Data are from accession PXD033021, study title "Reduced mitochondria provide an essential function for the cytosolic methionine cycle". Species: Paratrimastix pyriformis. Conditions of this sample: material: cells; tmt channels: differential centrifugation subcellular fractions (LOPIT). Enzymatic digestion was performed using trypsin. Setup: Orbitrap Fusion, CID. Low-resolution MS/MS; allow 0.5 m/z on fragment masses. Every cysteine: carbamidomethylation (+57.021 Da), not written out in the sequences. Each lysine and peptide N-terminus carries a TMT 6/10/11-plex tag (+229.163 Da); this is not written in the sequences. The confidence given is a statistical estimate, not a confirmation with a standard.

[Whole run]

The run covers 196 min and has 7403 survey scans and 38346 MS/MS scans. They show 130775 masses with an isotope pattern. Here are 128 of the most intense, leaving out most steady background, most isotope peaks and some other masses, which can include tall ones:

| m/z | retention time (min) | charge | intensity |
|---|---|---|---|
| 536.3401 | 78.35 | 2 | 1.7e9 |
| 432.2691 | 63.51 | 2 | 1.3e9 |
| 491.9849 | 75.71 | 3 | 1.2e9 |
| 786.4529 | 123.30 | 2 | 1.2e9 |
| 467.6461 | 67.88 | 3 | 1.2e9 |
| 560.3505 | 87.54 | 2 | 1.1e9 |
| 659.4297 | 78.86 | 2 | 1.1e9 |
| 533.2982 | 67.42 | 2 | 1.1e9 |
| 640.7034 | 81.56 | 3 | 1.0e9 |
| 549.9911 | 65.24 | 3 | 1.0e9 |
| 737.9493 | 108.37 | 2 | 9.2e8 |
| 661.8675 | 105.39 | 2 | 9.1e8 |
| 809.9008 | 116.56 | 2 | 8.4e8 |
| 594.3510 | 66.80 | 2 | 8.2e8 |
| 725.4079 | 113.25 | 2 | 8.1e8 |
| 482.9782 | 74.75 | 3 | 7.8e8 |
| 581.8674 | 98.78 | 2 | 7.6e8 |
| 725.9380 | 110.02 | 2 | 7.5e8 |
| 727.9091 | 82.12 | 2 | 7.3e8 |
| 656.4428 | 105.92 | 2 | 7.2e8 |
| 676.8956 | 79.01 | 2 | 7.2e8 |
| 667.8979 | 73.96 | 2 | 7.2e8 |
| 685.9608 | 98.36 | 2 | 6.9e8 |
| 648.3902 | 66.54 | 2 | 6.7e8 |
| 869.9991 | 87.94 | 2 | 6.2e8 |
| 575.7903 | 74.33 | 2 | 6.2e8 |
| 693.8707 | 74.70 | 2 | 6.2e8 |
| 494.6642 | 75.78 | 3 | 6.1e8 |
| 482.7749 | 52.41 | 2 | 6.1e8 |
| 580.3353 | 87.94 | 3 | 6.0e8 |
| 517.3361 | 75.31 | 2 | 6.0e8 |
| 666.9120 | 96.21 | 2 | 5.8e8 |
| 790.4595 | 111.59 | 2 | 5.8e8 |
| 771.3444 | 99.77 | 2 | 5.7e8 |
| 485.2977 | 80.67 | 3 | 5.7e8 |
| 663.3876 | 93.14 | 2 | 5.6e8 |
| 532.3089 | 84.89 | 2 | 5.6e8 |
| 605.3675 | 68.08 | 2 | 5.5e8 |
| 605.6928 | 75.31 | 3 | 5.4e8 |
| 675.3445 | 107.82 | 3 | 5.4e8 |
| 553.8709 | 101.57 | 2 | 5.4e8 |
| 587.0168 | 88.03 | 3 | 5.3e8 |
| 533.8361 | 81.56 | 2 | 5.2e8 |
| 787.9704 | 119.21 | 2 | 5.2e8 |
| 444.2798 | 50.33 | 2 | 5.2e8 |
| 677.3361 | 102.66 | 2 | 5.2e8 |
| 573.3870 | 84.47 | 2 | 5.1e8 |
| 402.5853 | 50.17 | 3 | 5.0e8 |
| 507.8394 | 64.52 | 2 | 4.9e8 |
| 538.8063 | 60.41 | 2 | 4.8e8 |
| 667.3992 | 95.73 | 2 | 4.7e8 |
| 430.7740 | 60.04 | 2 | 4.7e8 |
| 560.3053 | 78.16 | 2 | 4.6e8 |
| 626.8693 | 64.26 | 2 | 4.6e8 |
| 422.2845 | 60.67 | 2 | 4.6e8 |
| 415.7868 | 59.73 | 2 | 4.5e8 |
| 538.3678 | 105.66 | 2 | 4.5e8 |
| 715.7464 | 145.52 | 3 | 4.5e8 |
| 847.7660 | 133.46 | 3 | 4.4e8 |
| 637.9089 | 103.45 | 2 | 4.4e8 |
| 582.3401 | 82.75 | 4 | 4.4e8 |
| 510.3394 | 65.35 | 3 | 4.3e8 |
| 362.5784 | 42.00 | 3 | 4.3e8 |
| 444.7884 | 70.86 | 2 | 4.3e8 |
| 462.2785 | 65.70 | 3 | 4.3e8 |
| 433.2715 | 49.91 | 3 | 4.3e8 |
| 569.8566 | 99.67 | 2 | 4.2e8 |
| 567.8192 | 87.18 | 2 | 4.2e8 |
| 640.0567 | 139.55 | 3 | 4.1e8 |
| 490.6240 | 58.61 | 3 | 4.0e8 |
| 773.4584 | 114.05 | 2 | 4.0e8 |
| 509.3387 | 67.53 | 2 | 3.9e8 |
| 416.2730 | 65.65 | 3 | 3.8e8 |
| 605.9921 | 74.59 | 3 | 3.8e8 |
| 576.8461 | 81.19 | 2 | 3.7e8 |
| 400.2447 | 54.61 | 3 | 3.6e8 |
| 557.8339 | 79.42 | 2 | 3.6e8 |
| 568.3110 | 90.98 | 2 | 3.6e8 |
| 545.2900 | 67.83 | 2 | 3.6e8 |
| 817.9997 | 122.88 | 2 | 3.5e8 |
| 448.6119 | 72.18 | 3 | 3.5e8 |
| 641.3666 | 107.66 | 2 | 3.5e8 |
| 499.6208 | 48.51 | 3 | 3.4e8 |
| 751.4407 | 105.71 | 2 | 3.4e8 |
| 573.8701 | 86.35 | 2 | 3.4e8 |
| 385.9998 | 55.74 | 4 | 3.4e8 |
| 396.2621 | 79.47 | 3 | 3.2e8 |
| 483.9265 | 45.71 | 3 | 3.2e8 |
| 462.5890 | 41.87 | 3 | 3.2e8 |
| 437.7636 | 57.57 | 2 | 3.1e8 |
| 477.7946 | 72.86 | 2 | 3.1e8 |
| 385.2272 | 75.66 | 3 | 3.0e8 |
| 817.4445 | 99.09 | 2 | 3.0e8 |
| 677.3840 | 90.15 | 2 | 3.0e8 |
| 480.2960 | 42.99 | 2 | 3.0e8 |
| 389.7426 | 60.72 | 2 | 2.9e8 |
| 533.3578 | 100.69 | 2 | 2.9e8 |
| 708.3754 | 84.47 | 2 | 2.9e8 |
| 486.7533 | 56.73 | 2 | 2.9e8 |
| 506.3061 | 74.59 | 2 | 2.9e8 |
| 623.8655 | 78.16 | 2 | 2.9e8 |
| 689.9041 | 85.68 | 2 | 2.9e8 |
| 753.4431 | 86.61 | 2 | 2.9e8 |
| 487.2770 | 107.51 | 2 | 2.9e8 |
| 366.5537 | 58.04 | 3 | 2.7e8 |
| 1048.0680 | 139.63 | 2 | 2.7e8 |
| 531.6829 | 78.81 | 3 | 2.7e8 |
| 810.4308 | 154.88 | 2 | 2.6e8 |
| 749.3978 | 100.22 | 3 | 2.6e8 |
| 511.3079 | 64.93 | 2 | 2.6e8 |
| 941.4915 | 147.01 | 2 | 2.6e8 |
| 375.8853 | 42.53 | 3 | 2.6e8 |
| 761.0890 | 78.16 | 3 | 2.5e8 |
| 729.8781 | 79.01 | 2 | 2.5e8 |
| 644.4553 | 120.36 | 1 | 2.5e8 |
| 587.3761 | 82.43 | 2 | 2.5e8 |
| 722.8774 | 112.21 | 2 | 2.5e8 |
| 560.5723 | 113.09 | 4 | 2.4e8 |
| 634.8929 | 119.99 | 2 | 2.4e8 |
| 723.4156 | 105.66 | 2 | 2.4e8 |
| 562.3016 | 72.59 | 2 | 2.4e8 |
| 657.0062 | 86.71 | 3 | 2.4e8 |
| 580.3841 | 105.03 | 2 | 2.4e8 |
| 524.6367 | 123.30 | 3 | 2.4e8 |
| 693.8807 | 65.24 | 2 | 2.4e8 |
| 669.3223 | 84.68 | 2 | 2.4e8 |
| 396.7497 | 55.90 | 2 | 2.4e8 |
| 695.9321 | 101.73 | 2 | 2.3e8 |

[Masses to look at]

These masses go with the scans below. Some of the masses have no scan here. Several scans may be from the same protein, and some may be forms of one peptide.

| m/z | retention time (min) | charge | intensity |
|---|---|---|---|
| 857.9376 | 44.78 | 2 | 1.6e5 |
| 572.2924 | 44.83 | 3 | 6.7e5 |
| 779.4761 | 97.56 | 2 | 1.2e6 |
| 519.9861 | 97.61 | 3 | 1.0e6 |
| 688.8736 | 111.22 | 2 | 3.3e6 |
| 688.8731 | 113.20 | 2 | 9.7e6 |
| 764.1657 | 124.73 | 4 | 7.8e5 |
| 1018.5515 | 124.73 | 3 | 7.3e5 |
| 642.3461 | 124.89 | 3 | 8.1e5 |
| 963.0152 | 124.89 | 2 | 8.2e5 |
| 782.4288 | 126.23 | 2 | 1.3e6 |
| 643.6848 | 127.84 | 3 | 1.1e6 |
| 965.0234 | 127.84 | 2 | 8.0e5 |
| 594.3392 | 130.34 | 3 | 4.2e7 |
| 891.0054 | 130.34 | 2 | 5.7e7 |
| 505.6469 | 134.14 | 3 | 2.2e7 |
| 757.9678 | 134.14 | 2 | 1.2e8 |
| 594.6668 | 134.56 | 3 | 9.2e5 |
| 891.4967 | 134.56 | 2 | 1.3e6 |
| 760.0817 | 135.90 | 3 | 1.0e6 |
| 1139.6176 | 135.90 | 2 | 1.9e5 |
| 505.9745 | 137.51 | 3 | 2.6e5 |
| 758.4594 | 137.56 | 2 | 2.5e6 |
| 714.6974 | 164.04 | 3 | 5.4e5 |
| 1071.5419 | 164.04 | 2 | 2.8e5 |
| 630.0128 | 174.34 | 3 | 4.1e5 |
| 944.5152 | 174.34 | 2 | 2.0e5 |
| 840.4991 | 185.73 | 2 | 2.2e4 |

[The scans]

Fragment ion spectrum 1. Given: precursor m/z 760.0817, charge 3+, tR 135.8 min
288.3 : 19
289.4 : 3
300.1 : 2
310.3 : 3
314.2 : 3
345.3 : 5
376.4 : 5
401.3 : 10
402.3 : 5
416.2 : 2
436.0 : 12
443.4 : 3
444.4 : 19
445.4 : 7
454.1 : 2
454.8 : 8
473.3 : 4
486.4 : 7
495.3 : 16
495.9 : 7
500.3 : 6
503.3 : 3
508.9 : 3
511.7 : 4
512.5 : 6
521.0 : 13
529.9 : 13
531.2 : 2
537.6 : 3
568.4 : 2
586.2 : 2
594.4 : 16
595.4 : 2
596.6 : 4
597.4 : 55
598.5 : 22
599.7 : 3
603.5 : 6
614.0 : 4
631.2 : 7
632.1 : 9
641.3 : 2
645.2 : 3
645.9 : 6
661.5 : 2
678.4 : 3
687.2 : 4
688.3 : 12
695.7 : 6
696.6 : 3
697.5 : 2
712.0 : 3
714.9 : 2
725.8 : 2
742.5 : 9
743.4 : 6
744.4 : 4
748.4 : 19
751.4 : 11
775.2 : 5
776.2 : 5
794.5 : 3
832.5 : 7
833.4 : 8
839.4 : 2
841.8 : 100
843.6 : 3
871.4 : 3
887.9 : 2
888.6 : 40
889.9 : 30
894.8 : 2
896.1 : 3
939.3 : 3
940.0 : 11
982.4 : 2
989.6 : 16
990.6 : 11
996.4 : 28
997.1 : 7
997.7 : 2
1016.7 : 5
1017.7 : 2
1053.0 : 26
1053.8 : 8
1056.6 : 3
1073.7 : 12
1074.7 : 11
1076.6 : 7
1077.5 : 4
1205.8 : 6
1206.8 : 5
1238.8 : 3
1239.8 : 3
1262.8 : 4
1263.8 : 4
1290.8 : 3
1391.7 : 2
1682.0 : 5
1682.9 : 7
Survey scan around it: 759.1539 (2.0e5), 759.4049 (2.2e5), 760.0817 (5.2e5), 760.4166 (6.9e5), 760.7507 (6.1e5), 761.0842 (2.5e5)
Interpretation: DVPFSITSEGQQYPVILR
Confidence: 99%
Marked peaks: {"y2": 288.3, "b1": 345.3, "y3": 401.3, "b2": 444.4, "b2 isotope": 445.4, "b7 2+": 495.3, "y4": 500.3, "y8 2+": 508.9, "b9-H2O 2+": 594.4, "y5": 597.4, "y5 isotope": 598.5, "b10 2+": 632.1, "b4": 688.3, "y6-H2O": 742.5, "b12-H2O 2+ or b12-NH3 2+": 751.4, "b13 2+": 841.8, "y7 or b6": 888.6, "b14 2+": 889.9, "b7": 989.6, "b7 isotope": 990.6, "b16 2+": 996.4, "y8": 1016.7, "y8 isotope": 1017.7, "b17 2+": 1053.0, "y9": 1073.7, "b8": 1076.6, "b8 isotope": 1077.5, "b9": 1205.8, "b9 isotope": 1206.8, "b10": 1262.8, "b10 isotope": 1263.8, "b13": 1682.0}

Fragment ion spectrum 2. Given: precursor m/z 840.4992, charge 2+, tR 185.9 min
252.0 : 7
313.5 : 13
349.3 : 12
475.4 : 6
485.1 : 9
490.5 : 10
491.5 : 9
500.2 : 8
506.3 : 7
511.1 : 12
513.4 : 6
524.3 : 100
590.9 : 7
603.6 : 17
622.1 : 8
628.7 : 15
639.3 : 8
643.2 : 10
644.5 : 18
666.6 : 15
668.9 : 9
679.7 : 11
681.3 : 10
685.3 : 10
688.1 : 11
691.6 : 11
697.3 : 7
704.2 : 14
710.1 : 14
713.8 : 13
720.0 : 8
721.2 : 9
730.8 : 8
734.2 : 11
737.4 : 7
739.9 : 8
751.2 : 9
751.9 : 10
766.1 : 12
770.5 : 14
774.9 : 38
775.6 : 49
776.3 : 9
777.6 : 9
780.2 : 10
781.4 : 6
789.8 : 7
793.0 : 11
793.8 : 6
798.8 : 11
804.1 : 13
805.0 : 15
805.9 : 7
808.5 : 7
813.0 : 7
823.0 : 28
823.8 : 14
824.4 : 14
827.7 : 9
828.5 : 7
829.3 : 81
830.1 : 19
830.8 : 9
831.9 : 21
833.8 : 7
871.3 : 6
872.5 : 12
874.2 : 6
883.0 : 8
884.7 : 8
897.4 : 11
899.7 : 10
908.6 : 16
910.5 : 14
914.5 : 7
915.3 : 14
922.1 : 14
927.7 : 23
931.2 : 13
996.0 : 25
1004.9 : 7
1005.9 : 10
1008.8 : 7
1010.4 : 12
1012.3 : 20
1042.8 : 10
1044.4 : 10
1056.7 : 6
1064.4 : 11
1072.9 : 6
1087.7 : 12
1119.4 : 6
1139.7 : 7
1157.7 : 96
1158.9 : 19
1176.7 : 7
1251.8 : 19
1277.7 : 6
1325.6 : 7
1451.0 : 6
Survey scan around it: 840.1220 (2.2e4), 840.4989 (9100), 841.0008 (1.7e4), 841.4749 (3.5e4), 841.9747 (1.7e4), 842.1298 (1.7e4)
Interpretation: no reliable match

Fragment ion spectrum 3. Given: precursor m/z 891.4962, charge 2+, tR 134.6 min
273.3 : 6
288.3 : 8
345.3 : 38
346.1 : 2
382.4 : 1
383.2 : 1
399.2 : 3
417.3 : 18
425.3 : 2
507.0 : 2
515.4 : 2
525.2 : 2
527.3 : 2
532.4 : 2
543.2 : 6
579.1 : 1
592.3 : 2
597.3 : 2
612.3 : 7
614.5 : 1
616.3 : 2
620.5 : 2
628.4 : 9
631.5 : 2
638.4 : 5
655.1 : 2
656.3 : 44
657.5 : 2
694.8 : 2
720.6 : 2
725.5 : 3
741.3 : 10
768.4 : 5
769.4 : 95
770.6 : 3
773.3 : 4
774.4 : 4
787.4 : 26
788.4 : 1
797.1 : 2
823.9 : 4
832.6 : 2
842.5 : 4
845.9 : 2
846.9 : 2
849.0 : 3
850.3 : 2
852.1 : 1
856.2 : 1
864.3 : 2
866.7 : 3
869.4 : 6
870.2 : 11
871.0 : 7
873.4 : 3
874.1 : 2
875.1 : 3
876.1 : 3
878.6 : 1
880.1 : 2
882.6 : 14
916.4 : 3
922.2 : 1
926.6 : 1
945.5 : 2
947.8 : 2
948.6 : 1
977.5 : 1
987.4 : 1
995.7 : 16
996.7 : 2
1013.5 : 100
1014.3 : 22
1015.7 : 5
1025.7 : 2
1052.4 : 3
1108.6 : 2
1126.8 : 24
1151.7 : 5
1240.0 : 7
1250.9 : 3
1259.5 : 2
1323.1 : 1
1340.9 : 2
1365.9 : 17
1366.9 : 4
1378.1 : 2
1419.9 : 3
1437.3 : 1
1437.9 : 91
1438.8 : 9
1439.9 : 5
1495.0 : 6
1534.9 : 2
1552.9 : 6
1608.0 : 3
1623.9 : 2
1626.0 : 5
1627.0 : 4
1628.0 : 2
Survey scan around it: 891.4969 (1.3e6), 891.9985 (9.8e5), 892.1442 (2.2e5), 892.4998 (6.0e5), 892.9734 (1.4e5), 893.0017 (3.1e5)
Interpretation: DPTLIPQ[Deamidated]GVVDELR
Confidence: 99%
Marked peaks: {"y2": 288.3, "b1": 345.3, "y3-H2O": 399.2, "y3": 417.3, "b3": 543.2, "a4": 628.4, "y5": 631.5, "b4-H2O": 638.4, "b4": 656.3, "b5": 769.4, "y7": 787.4, "y7 isotope": 788.4, "b6": 866.7, "p-H2O 2+": 882.6, "y8": 916.4, "b7": 995.7, "y9": 1013.5, "y9 isotope": 1014.3, "y10": 1126.8, "b9": 1151.7, "b10": 1250.9, "b11": 1365.9, "b11 isotope": 1366.9, "y13-H2O": 1419.9, "y13": 1437.9, "y13 isotope": 1438.8, "b12": 1495.0, "b13": 1608.0}

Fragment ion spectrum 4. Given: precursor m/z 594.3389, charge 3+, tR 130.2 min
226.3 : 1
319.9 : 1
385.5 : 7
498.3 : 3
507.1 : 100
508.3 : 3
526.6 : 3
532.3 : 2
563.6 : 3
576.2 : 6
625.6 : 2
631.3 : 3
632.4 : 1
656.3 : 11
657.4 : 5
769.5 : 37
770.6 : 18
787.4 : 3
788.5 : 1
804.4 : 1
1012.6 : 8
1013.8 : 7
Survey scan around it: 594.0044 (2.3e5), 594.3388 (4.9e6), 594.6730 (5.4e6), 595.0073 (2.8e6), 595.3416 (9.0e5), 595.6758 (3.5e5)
Compared with scan 3, the neutral mass is about 0.98 Da lighter. Shared peaks include scan 3's b4, b5, y5 and y7.
Interpretation: DPTLIPQGVVDELR
Confidence: 90%
Marked peaks: {"y9 2+": 507.1, "b8 2+": 526.6, "y4": 532.3, "y10 2+": 563.6, "b9 2+": 576.2, "b10 2+": 625.6, "y5": 631.3, "y5 isotope": 632.4, "b4": 656.3, "b4 isotope": 657.4, "b5": 769.5, "b5 isotope": 770.6, "y7": 787.4, "y7 isotope": 788.5, "y9": 1012.6}

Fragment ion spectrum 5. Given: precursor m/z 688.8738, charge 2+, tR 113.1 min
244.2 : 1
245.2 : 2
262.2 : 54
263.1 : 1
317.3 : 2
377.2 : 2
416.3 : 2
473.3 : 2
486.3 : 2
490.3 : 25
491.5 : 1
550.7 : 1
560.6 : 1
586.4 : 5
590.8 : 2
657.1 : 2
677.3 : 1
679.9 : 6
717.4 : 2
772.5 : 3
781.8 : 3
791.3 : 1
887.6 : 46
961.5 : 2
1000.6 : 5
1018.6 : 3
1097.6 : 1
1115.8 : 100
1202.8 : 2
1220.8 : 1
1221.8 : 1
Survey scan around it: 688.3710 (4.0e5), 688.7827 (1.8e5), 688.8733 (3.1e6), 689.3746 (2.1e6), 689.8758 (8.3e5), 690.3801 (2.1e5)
Interpretation: SVGLWDLN[Deamidated]SR
Confidence: 99%
Marked peaks: {"y2-NH3": 245.2, "y2": 262.2, "y3": 377.2, "b2": 416.3, "y4": 490.3, "y4 isotope": 491.5, "b4": 586.4, "p-H2O 2+": 679.9, "b5": 772.5, "b6": 887.6, "b7": 1000.6, "b8-H2O": 1097.6, "b8": 1115.8}

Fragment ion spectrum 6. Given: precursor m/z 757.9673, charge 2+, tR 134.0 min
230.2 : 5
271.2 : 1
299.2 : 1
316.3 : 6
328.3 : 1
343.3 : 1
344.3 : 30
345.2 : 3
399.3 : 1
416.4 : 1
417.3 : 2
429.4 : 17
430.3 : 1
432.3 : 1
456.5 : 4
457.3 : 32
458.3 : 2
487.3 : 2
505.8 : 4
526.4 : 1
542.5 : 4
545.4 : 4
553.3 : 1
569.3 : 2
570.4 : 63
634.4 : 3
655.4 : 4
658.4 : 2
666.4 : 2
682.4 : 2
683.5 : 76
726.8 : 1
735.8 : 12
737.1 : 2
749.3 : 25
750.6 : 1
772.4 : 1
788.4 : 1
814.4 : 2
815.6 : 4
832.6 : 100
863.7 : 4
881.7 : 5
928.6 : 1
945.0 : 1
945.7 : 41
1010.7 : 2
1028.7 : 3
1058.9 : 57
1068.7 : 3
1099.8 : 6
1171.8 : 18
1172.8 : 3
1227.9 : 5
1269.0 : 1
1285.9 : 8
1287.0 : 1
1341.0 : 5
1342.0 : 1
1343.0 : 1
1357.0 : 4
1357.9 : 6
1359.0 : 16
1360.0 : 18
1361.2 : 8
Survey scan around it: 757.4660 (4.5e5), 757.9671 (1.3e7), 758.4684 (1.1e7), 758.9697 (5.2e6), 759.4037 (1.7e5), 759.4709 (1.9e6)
Interpretation: NILLPTFAQLR
Confidence: 99%
Marked peaks: {"a1": 316.3, "b1": 344.3, "y3": 416.4, "a2": 429.4, "b2": 457.3, "b2 isotope": 458.3, "y4": 487.3, "a3": 542.5, "b3": 570.4, "y5": 634.4, "a4": 655.4, "b4": 683.5, "p-H2O 2+": 749.3, "y7-NH3": 815.6, "y7": 832.6, "b6-H2O": 863.7, "b6": 881.7, "y8": 945.7, "b7": 1028.7, "y9": 1058.9, "b8": 1099.8, "y10": 1171.8, "y10 isotope": 1172.8, "b9": 1227.9, "b10": 1341.0, "b10 isotope": 1342.0}

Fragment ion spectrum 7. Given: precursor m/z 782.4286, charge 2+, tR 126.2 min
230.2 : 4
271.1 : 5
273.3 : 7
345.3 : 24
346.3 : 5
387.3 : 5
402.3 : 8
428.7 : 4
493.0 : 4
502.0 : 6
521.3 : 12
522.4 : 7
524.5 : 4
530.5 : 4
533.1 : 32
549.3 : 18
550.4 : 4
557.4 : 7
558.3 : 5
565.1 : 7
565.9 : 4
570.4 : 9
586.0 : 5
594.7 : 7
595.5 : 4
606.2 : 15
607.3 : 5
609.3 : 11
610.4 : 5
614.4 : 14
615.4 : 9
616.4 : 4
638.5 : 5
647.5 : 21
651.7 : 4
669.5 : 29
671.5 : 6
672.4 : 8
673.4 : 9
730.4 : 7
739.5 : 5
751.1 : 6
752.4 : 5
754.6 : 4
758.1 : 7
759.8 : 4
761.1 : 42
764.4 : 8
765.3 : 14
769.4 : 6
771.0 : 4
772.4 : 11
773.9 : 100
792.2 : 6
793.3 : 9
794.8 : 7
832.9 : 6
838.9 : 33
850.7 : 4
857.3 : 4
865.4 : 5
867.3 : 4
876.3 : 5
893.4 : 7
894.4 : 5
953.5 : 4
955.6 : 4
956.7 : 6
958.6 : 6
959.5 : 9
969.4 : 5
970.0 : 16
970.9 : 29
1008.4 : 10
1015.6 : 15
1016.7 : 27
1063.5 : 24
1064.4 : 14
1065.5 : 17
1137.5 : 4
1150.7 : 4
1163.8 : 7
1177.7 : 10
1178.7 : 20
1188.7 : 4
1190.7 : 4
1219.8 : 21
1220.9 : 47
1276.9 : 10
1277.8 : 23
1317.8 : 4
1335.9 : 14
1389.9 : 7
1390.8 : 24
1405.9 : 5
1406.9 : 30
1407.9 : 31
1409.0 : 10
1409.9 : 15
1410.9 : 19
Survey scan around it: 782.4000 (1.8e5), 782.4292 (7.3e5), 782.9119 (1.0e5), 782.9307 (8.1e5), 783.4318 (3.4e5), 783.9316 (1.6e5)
Interpretation: DGFGWTNGLVLR
Confidence: 99%
Marked peaks: {"y2-NH3": 271.1, "b1": 345.3, "y3": 387.3, "b2": 402.3, "a3": 521.3, "b3": 549.3, "b3 isotope": 550.4, "y5": 557.4, "b4": 606.2, "b4 isotope": 607.3, "y6": 671.5, "y7-H2O": 754.6, "a5": 764.4, "y7": 772.4, "b6": 893.4, "y8": 958.6, "y9": 1015.6, "b9": 1177.7, "y11": 1219.8, "b10": 1276.9, "b11": 1389.9}

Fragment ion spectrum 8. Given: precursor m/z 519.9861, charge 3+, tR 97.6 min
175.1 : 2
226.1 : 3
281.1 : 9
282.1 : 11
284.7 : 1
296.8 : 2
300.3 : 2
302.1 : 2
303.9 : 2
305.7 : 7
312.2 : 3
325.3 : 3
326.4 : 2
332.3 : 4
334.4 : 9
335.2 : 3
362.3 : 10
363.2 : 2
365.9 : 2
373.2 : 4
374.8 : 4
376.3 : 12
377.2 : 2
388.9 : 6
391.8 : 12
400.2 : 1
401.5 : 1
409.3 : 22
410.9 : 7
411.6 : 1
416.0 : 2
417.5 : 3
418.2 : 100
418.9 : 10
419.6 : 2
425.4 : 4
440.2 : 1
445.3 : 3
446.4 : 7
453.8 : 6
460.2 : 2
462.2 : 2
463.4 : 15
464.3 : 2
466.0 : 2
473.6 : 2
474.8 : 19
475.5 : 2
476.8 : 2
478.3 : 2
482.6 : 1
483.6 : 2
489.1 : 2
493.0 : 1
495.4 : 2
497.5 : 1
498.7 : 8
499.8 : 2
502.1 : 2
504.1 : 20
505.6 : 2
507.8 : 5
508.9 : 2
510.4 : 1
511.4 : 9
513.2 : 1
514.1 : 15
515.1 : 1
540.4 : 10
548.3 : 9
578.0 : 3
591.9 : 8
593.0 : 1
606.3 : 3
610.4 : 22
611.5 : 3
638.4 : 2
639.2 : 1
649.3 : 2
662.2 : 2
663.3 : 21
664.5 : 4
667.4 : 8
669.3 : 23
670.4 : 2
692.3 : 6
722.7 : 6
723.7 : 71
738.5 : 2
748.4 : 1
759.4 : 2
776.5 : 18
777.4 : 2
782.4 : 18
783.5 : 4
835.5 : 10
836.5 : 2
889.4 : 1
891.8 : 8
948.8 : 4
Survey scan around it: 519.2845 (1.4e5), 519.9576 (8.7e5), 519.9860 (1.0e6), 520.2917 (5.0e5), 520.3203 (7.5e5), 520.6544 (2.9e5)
Interpretation: PIAVLPAGM[Oxidation]SK
Confidence: 99%
Marked peaks: {"y4 2+": 334.4, "b5 2+": 362.3, "y1": 376.3, "y1 isotope": 377.2, "y6-H2O 2+": 409.3, "b6 2+": 410.9, "y6 2+": 418.2, "y2-H2O": 445.3, "y2": 463.4, "y2 isotope": 464.3, "y7 2+ or b8 2+": 474.8, "b3": 511.4, "p-H2O 3+": 514.1, "b9 2+": 548.3, "b10 2+": 591.9, "y3": 610.4, "y3 isotope": 611.5, "y4": 667.4, "b5": 723.7, "y5": 738.5, "y6": 835.5, "y6 isotope": 836.5}

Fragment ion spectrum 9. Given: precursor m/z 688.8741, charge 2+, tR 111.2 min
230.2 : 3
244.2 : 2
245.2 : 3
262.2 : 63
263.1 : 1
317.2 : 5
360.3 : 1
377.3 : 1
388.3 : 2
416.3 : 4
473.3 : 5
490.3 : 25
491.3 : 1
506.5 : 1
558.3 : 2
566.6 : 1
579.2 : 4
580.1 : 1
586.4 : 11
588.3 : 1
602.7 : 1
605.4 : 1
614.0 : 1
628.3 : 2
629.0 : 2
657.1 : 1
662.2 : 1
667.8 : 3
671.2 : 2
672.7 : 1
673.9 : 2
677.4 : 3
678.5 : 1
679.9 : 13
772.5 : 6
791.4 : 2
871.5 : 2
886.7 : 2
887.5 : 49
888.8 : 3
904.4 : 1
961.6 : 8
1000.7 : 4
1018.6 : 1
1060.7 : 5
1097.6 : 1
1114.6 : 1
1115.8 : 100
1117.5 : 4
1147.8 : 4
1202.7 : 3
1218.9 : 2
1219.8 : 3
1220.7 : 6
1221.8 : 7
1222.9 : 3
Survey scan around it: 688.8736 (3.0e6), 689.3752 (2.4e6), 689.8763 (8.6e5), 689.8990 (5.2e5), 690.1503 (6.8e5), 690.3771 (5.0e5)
Same precursor as scan 5, but 2 min earlier. Shared peaks include scan 5's b4, b5, b6, b7, b8, y2, y3 and y4.
Interpretation: SVGLWDLN[Deamidated]SR
Confidence: 99%
Marked peaks: {"y2-NH3": 245.2, "y2": 262.2, "b1": 317.2, "y3": 377.3, "a2": 388.3, "b2": 416.3, "y4": 490.3, "y4 isotope": 491.3, "b4": 586.4, "p-H2O 2+": 679.9, "b5": 772.5, "y6": 791.4, "b6": 887.5, "y8": 961.6, "b7": 1000.7, "y9": 1060.7, "b8": 1115.8, "b9": 1202.7}

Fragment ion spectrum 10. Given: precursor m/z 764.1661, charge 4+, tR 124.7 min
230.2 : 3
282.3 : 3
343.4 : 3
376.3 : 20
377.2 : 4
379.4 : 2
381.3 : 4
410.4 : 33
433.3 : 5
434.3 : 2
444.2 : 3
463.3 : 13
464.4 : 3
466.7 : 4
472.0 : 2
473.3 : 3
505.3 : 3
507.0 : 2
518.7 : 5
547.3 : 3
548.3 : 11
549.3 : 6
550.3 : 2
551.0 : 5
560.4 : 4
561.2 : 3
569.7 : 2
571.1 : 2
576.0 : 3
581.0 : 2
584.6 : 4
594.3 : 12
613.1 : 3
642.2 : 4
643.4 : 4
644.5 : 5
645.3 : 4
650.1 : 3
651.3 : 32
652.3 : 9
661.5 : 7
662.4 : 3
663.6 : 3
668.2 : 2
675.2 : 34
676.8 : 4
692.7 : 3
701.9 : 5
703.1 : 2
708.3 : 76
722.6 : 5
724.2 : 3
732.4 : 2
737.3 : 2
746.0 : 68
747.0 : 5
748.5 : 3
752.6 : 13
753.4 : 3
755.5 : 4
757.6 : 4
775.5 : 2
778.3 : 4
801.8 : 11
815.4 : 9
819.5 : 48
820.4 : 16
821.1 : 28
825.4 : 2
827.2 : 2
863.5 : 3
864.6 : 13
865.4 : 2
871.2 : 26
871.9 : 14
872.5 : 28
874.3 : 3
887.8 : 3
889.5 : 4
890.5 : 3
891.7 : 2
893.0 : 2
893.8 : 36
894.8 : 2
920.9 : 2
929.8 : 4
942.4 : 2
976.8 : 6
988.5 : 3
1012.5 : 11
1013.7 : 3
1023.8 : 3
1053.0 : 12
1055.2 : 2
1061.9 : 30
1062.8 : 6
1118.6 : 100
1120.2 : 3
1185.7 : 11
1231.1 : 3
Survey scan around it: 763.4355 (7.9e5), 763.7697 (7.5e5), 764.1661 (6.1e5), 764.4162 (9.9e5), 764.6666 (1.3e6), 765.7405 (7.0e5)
Interpretation: GGAFNSCLMGCKPIAVLPAGMSK
Confidence: 99%
Marked peaks: {"y1": 376.3, "y1 isotope": 377.2, "y6 2+": 410.4, "y2": 463.3, "y2 isotope": 464.4, "y3": 594.3, "y4": 651.3, "y4 isotope": 652.3, "y6": 819.5, "y6 isotope": 820.4, "b12 2+": 871.2, "b15 2+": 1012.5, "b16-NH3 2+ or b16-H2O 2+": 1053.0, "b16 2+": 1061.9}

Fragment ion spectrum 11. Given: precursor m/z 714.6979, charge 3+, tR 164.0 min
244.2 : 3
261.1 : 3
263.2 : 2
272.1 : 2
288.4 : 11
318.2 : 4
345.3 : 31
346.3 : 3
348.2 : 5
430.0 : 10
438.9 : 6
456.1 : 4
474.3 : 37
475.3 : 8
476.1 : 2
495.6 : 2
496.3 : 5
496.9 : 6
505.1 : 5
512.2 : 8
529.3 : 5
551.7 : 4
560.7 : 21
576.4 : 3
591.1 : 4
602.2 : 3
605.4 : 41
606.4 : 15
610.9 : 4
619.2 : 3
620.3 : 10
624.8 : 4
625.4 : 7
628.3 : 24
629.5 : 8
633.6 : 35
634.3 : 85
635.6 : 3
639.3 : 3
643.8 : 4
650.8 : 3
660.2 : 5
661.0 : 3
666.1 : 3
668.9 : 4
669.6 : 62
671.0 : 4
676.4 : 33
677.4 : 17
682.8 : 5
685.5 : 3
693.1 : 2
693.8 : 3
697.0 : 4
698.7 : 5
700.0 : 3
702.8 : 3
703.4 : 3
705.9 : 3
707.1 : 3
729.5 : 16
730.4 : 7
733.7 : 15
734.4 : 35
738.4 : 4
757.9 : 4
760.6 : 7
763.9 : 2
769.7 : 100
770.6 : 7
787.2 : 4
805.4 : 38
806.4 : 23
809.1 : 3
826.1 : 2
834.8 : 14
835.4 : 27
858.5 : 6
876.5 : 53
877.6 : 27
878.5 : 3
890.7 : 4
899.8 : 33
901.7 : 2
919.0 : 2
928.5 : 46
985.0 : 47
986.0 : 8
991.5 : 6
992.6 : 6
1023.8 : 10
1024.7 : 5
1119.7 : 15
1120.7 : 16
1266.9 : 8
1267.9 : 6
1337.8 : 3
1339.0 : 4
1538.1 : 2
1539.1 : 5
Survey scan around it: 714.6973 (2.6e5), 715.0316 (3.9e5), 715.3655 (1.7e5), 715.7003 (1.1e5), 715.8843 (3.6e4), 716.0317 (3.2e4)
Interpretation: LGEVTFDQFAEAMEGLR
Confidence: 99%
Marked peaks: {"y2": 288.4, "y3": 345.3, "y4": 474.3, "y4 isotope": 475.3, "y9 2+": 512.2, "b3": 529.3, "b8 2+": 560.7, "y10 2+": 576.4, "y5": 605.4, "y5 isotope": 606.4, "b4": 628.3, "b4 isotope": 629.5, "y11 2+ or b9 2+": 633.6, "b10 2+": 669.6, "y6": 676.4, "y6 isotope": 677.4, "b5": 729.5, "b5 isotope": 730.4, "y13 2+": 757.9, "b12 2+": 769.7, "y7": 805.4, "y7 isotope": 806.4, "b13 2+": 835.4, "y8": 876.5, "y8 isotope": 877.6, "b14 2+": 899.8, "b16 2+": 985.0, "b8": 1119.7, "b9": 1266.9, "b9 isotope": 1267.9, "b10": 1337.8}

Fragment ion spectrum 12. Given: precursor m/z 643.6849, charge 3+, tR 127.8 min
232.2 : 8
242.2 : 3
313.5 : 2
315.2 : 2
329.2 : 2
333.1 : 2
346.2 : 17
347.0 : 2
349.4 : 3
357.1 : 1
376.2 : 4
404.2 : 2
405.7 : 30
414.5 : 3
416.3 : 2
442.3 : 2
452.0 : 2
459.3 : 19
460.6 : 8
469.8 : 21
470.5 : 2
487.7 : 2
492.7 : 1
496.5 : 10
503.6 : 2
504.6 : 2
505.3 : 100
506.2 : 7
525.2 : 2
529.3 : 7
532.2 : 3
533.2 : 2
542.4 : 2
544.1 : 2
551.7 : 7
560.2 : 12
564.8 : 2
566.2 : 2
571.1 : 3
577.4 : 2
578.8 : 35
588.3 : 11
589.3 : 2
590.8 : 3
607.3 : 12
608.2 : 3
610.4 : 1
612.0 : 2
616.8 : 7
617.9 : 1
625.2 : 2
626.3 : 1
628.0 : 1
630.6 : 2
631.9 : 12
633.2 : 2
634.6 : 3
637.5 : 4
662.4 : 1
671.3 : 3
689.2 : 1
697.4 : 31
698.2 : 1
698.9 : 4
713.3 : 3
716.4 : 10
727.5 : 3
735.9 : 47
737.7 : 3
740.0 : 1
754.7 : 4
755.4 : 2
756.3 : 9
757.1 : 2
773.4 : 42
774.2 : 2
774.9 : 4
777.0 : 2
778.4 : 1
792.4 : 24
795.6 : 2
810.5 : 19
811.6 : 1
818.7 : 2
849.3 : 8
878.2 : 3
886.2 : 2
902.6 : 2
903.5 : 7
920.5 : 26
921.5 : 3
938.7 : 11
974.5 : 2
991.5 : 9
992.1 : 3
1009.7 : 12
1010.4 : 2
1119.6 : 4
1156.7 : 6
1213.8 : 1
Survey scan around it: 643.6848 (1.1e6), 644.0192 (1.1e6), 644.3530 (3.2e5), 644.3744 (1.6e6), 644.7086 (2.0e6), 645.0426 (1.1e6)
Interpretation: LADPALQAFGQELNGR
Confidence: 99%
Marked peaks: {"y2": 232.2, "y3": 346.2, "b6 2+": 405.7, "y4": 459.3, "y8 2+": 460.6, "b7 2+": 469.8, "y9 2+ or b8-H2O 2+": 496.5, "b8 2+": 505.3, "b3": 529.3, "y10 2+": 560.2, "b9 2+": 578.8, "y5": 588.3, "y5 isotope": 589.3, "b10 2+": 607.3, "y11 2+": 616.8, "b11 2+": 671.3, "b5": 697.4, "b5 isotope": 698.2, "y6": 716.4, "b12 2+": 735.9, "y7": 773.4, "y7 isotope": 774.2, "b13 2+ or b6-H2O": 792.4, "b6": 810.5, "b6 isotope": 811.6, "b15 2+": 878.2, "y8": 920.5, "b7": 938.7, "y9": 991.5, "b8": 1009.7, "y10": 1119.6, "b9": 1156.7}

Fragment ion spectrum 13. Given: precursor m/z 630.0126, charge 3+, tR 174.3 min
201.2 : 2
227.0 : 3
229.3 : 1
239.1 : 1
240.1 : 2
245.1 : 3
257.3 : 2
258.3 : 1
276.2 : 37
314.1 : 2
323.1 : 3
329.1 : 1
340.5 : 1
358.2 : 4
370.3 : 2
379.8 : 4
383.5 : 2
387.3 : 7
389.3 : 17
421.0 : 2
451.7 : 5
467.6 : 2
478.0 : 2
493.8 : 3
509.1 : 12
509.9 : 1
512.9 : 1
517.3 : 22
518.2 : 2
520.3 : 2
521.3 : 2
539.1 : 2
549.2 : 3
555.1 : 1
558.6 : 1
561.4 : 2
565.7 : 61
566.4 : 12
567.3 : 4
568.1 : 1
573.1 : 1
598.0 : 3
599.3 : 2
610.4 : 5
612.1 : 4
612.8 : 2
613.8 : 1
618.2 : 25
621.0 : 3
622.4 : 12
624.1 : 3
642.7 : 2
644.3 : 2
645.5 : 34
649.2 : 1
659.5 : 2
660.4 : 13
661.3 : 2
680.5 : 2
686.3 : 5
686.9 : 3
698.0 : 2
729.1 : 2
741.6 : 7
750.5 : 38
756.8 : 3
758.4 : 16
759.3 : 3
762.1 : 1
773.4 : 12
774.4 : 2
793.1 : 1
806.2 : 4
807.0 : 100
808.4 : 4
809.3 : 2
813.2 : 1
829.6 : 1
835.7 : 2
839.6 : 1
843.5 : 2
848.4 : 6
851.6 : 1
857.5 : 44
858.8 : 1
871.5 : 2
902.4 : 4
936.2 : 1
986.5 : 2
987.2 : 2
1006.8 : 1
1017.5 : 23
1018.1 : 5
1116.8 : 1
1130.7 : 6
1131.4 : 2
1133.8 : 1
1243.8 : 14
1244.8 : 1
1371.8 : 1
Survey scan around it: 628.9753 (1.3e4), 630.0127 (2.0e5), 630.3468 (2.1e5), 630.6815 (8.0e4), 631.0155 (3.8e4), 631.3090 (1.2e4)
Interpretation: SDEVIEDLLQQLTR
Confidence: 99%
Marked peaks: {"y2": 276.2, "y6 2+": 379.8, "y3": 389.3, "y8 2+": 493.8, "b7 2+": 509.1, "y4": 517.3, "y4 isotope": 518.2, "b8 2+": 565.7, "b9 2+": 622.4, "y5": 645.5, "b4": 660.4, "b4 isotope": 661.3, "b11 2+": 750.5, "y6": 758.4, "y6 isotope": 759.3, "b5": 773.4, "b5 isotope": 774.4, "b12 2+": 807.0, "b13 2+": 857.5, "y7": 871.5, "b6": 902.4, "b7": 1017.5, "b8": 1130.7, "b9": 1243.8, "b9 isotope": 1244.8}

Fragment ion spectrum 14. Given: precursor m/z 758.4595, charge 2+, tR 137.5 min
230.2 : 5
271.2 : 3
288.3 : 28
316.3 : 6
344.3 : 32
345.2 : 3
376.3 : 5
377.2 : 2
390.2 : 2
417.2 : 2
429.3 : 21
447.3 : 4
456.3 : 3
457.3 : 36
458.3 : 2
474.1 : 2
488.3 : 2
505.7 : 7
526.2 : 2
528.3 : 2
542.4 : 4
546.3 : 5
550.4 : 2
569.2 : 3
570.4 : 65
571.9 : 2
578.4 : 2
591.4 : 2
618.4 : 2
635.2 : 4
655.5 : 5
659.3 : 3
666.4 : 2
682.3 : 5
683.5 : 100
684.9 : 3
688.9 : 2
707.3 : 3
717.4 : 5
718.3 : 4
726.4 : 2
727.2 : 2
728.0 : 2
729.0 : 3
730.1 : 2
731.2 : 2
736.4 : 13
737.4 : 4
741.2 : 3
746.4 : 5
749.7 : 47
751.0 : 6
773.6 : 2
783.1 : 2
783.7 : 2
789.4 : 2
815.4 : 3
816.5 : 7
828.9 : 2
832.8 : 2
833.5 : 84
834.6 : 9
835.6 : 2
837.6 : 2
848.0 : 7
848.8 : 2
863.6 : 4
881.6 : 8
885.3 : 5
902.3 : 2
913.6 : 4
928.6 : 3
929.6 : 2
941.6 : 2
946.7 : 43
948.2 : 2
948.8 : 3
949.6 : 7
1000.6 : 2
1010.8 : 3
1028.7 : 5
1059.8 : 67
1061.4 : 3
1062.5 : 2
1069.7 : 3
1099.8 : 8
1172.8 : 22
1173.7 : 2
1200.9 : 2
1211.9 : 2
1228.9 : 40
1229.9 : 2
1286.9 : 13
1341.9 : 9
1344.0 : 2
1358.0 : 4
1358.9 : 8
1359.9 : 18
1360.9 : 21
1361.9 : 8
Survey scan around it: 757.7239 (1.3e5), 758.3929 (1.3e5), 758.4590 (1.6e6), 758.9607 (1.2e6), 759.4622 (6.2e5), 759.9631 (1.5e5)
Relative to scan 6, the neutral mass is about 0.98 Da heavier. Shared peaks include scan 6's b1, b2, b3, b4, b6, b7 and b8.
Interpretation: NILLPTFAQ[Deamidated]LR
Confidence: 99%
Marked peaks: {"y2-NH3": 271.2, "y2": 288.3, "a1": 316.3, "b1": 344.3, "a2": 429.3, "b2": 457.3, "b2 isotope": 458.3, "a3": 542.4, "b3": 570.4, "y5-NH3": 618.4, "a4": 655.5, "b4-NH3": 666.4, "b4": 683.5, "y6": 736.4, "y6 isotope": 737.4, "p-H2O 2+": 749.7, "y7-NH3": 816.5, "y7": 833.5, "y7 isotope": 834.6, "b6-H2O": 863.6, "b6": 881.6, "y8-H2O": 928.6, "y8": 946.7, "b7-H2O": 1010.8, "b7": 1028.7, "y9": 1059.8, "b8": 1099.8, "y10": 1172.8, "y10 isotope": 1173.7, "b9-NH3": 1211.9, "b9": 1228.9, "b9 isotope": 1229.9, "b10": 1341.9}

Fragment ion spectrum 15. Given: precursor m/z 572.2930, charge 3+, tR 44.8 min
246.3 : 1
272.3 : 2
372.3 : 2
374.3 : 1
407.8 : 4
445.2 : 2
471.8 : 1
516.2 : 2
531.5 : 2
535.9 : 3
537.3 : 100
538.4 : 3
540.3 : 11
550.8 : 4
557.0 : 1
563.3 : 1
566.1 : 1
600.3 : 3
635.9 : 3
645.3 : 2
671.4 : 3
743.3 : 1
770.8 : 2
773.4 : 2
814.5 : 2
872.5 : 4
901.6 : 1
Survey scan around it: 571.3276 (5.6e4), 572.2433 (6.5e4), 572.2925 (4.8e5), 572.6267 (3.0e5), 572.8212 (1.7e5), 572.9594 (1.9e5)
Interpretation: GEAQQAQQEAAQAR
Confidence: 90%
Marked peaks: {"b5 2+": 372.3, "b6 2+": 407.8, "b8 2+": 535.9, "y10 2+": 550.8, "b9 2+": 600.3, "b10 2+": 635.9, "y6": 645.3, "b11 2+": 671.4, "y7": 773.4, "b6": 814.5}

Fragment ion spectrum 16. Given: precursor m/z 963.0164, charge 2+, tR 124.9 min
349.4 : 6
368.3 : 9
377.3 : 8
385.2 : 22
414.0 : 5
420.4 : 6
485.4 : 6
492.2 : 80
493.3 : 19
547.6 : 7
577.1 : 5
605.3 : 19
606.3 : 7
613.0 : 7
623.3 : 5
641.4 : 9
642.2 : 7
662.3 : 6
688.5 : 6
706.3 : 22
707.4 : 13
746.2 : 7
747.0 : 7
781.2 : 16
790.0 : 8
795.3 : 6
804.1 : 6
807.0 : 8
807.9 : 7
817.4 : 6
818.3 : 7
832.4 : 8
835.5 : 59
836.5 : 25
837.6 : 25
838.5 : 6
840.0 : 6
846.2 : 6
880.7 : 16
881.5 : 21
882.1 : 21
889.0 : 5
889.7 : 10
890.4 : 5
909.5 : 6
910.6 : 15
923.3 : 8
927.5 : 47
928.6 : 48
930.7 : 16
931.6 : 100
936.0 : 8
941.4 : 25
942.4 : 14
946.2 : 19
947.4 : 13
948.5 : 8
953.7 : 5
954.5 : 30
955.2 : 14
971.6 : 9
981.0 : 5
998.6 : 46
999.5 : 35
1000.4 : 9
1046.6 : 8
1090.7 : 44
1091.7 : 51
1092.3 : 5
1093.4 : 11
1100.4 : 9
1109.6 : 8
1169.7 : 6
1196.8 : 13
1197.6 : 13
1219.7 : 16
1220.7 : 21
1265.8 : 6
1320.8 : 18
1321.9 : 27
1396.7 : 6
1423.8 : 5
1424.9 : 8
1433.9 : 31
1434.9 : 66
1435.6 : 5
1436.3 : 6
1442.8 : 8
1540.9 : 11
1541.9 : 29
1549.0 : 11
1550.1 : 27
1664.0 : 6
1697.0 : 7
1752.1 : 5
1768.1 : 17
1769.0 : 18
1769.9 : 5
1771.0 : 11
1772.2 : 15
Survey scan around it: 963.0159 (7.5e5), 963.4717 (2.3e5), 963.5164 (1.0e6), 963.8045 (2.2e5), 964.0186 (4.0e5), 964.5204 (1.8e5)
Interpretation: FDLTEYPTSSAVPLR
Confidence: 99%
Marked peaks: {"a1": 349.4, "y3-NH3": 368.3, "b1": 377.3, "y3": 385.2, "b2": 492.2, "b2 isotope": 493.3, "b3": 605.3, "b3 isotope": 606.3, "b4-H2O": 688.5, "b4": 706.3, "b5-H2O": 817.4, "b5": 835.5, "b5 isotope": 836.5, "y9-H2O": 909.5, "y9-NH3": 910.6, "y9": 927.5, "p-H2O 2+": 954.5, "b6": 998.6, "b6 isotope": 999.5, "y10": 1090.7, "b8": 1196.8, "y11": 1219.7, "b9-H2O": 1265.8, "y12": 1320.8, "b11-H2O": 1423.8, "y13": 1433.9, "b12": 1540.9, "y14": 1549.0}

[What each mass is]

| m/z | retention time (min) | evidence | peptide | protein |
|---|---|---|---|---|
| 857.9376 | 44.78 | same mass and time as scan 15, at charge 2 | GEAQQAQQEAAQAR | Kinesin motor domain-containing protein (A0ABQ8UP61) |
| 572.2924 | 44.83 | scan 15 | GEAQQAQQEAAQAR | Kinesin motor domain-containing protein (A0ABQ8UP61) |
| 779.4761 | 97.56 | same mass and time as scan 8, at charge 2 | PIAVLPAGM[Oxidation]SK | Trehalase (A0ABQ8UFV5) |
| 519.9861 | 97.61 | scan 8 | PIAVLPAGM[Oxidation]SK | Trehalase (A0ABQ8UFV5) |
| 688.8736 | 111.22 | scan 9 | SVGLWDLN[Deamidated]SR | Trehalase (A0ABQ8UFV5) |
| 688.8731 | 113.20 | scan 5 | SVGLWDLN[Deamidated]SR | Trehalase (A0ABQ8UFV5) |
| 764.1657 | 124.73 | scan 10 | GGAFNSCLMGCKPIAVLPAGMSK | Trehalase (A0ABQ8UFV5) |
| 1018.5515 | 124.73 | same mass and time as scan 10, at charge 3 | GGAFNSCLMGCKPIAVLPAGMSK | Trehalase (A0ABQ8UFV5) |
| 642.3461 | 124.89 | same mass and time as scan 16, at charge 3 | FDLTEYPTSSAVPLR | Trehalase (A0ABQ8UFV5) |
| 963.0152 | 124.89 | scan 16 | FDLTEYPTSSAVPLR | Trehalase (A0ABQ8UFV5) |
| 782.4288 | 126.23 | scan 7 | DGFGWTNGLVLR | Trehalase (A0ABQ8UFV5) |
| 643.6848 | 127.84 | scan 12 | LADPALQAFGQELNGR | Trehalase (A0ABQ8UFV5) |
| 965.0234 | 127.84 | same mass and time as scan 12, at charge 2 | LADPALQAFGQELNGR | Trehalase (A0ABQ8UFV5) |
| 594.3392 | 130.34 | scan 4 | DPTLIPQGVVDELR | Trehalase (A0ABQ8UFV5) |
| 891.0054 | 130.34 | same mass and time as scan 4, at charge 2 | DPTLIPQGVVDELR | Trehalase (A0ABQ8UFV5) |
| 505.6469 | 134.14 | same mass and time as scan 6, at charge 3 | NILLPTFAQLR | Trehalase (A0ABQ8UFV5) |
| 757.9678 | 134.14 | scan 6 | NILLPTFAQLR | Trehalase (A0ABQ8UFV5) |
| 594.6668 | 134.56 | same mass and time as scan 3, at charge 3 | DPTLIPQ[Deamidated]GVVDELR | Trehalase (A0ABQ8UFV5) |
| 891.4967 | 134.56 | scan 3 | DPTLIPQ[Deamidated]GVVDELR | Trehalase (A0ABQ8UFV5) |
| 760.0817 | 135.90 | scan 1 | DVPFSITSEGQQYPVILR | Uncharacterized protein (A0ABQ8UYL8) |
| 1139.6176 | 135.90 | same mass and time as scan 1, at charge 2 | DVPFSITSEGQQYPVILR | Uncharacterized protein (A0ABQ8UYL8) |
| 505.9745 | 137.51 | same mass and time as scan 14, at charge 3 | NILLPTFAQ[Deamidated]LR | Trehalase (A0ABQ8UFV5) |
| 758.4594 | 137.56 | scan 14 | NILLPTFAQ[Deamidated]LR | Trehalase (A0ABQ8UFV5) |
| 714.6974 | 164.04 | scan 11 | LGEVTFDQFAEAMEGLR | Uncharacterized protein (A0ABQ8UYL8) |
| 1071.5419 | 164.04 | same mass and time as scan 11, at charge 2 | LGEVTFDQFAEAMEGLR | Uncharacterized protein (A0ABQ8UYL8) |
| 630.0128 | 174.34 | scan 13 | SDEVIEDLLQQLTR | Kinesin motor domain-containing protein (A0ABQ8UP61) |
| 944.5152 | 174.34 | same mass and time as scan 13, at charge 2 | SDEVIEDLLQQLTR | Kinesin motor domain-containing protein (A0ABQ8UP61) |
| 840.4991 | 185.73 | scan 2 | unassigned | - |

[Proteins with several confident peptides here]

- Scans 1 and 11: 2 peptides of Uncharacterized protein (PAPYR_1529, A0ABQ8UYL8). These scans cover residues 11-28 and 453-469 of its 499 residues.
- Scans 3, 4, 5, 6, 7, 8, 9, 10, 12, 14 and 16: 8 peptides of Trehalase (PAPYR_6111, A0ABQ8UFV5). These scans cover residues 171-186, 194-208, 542-553, 596-630 and 716-738 of its 1071 residues.
- Scans 13 and 15: 2 peptides of Kinesin motor domain-containing protein (PAPYR_3256, A0ABQ8UP61). These scans cover residues 94-107 and 535-548 of its 1258 residues.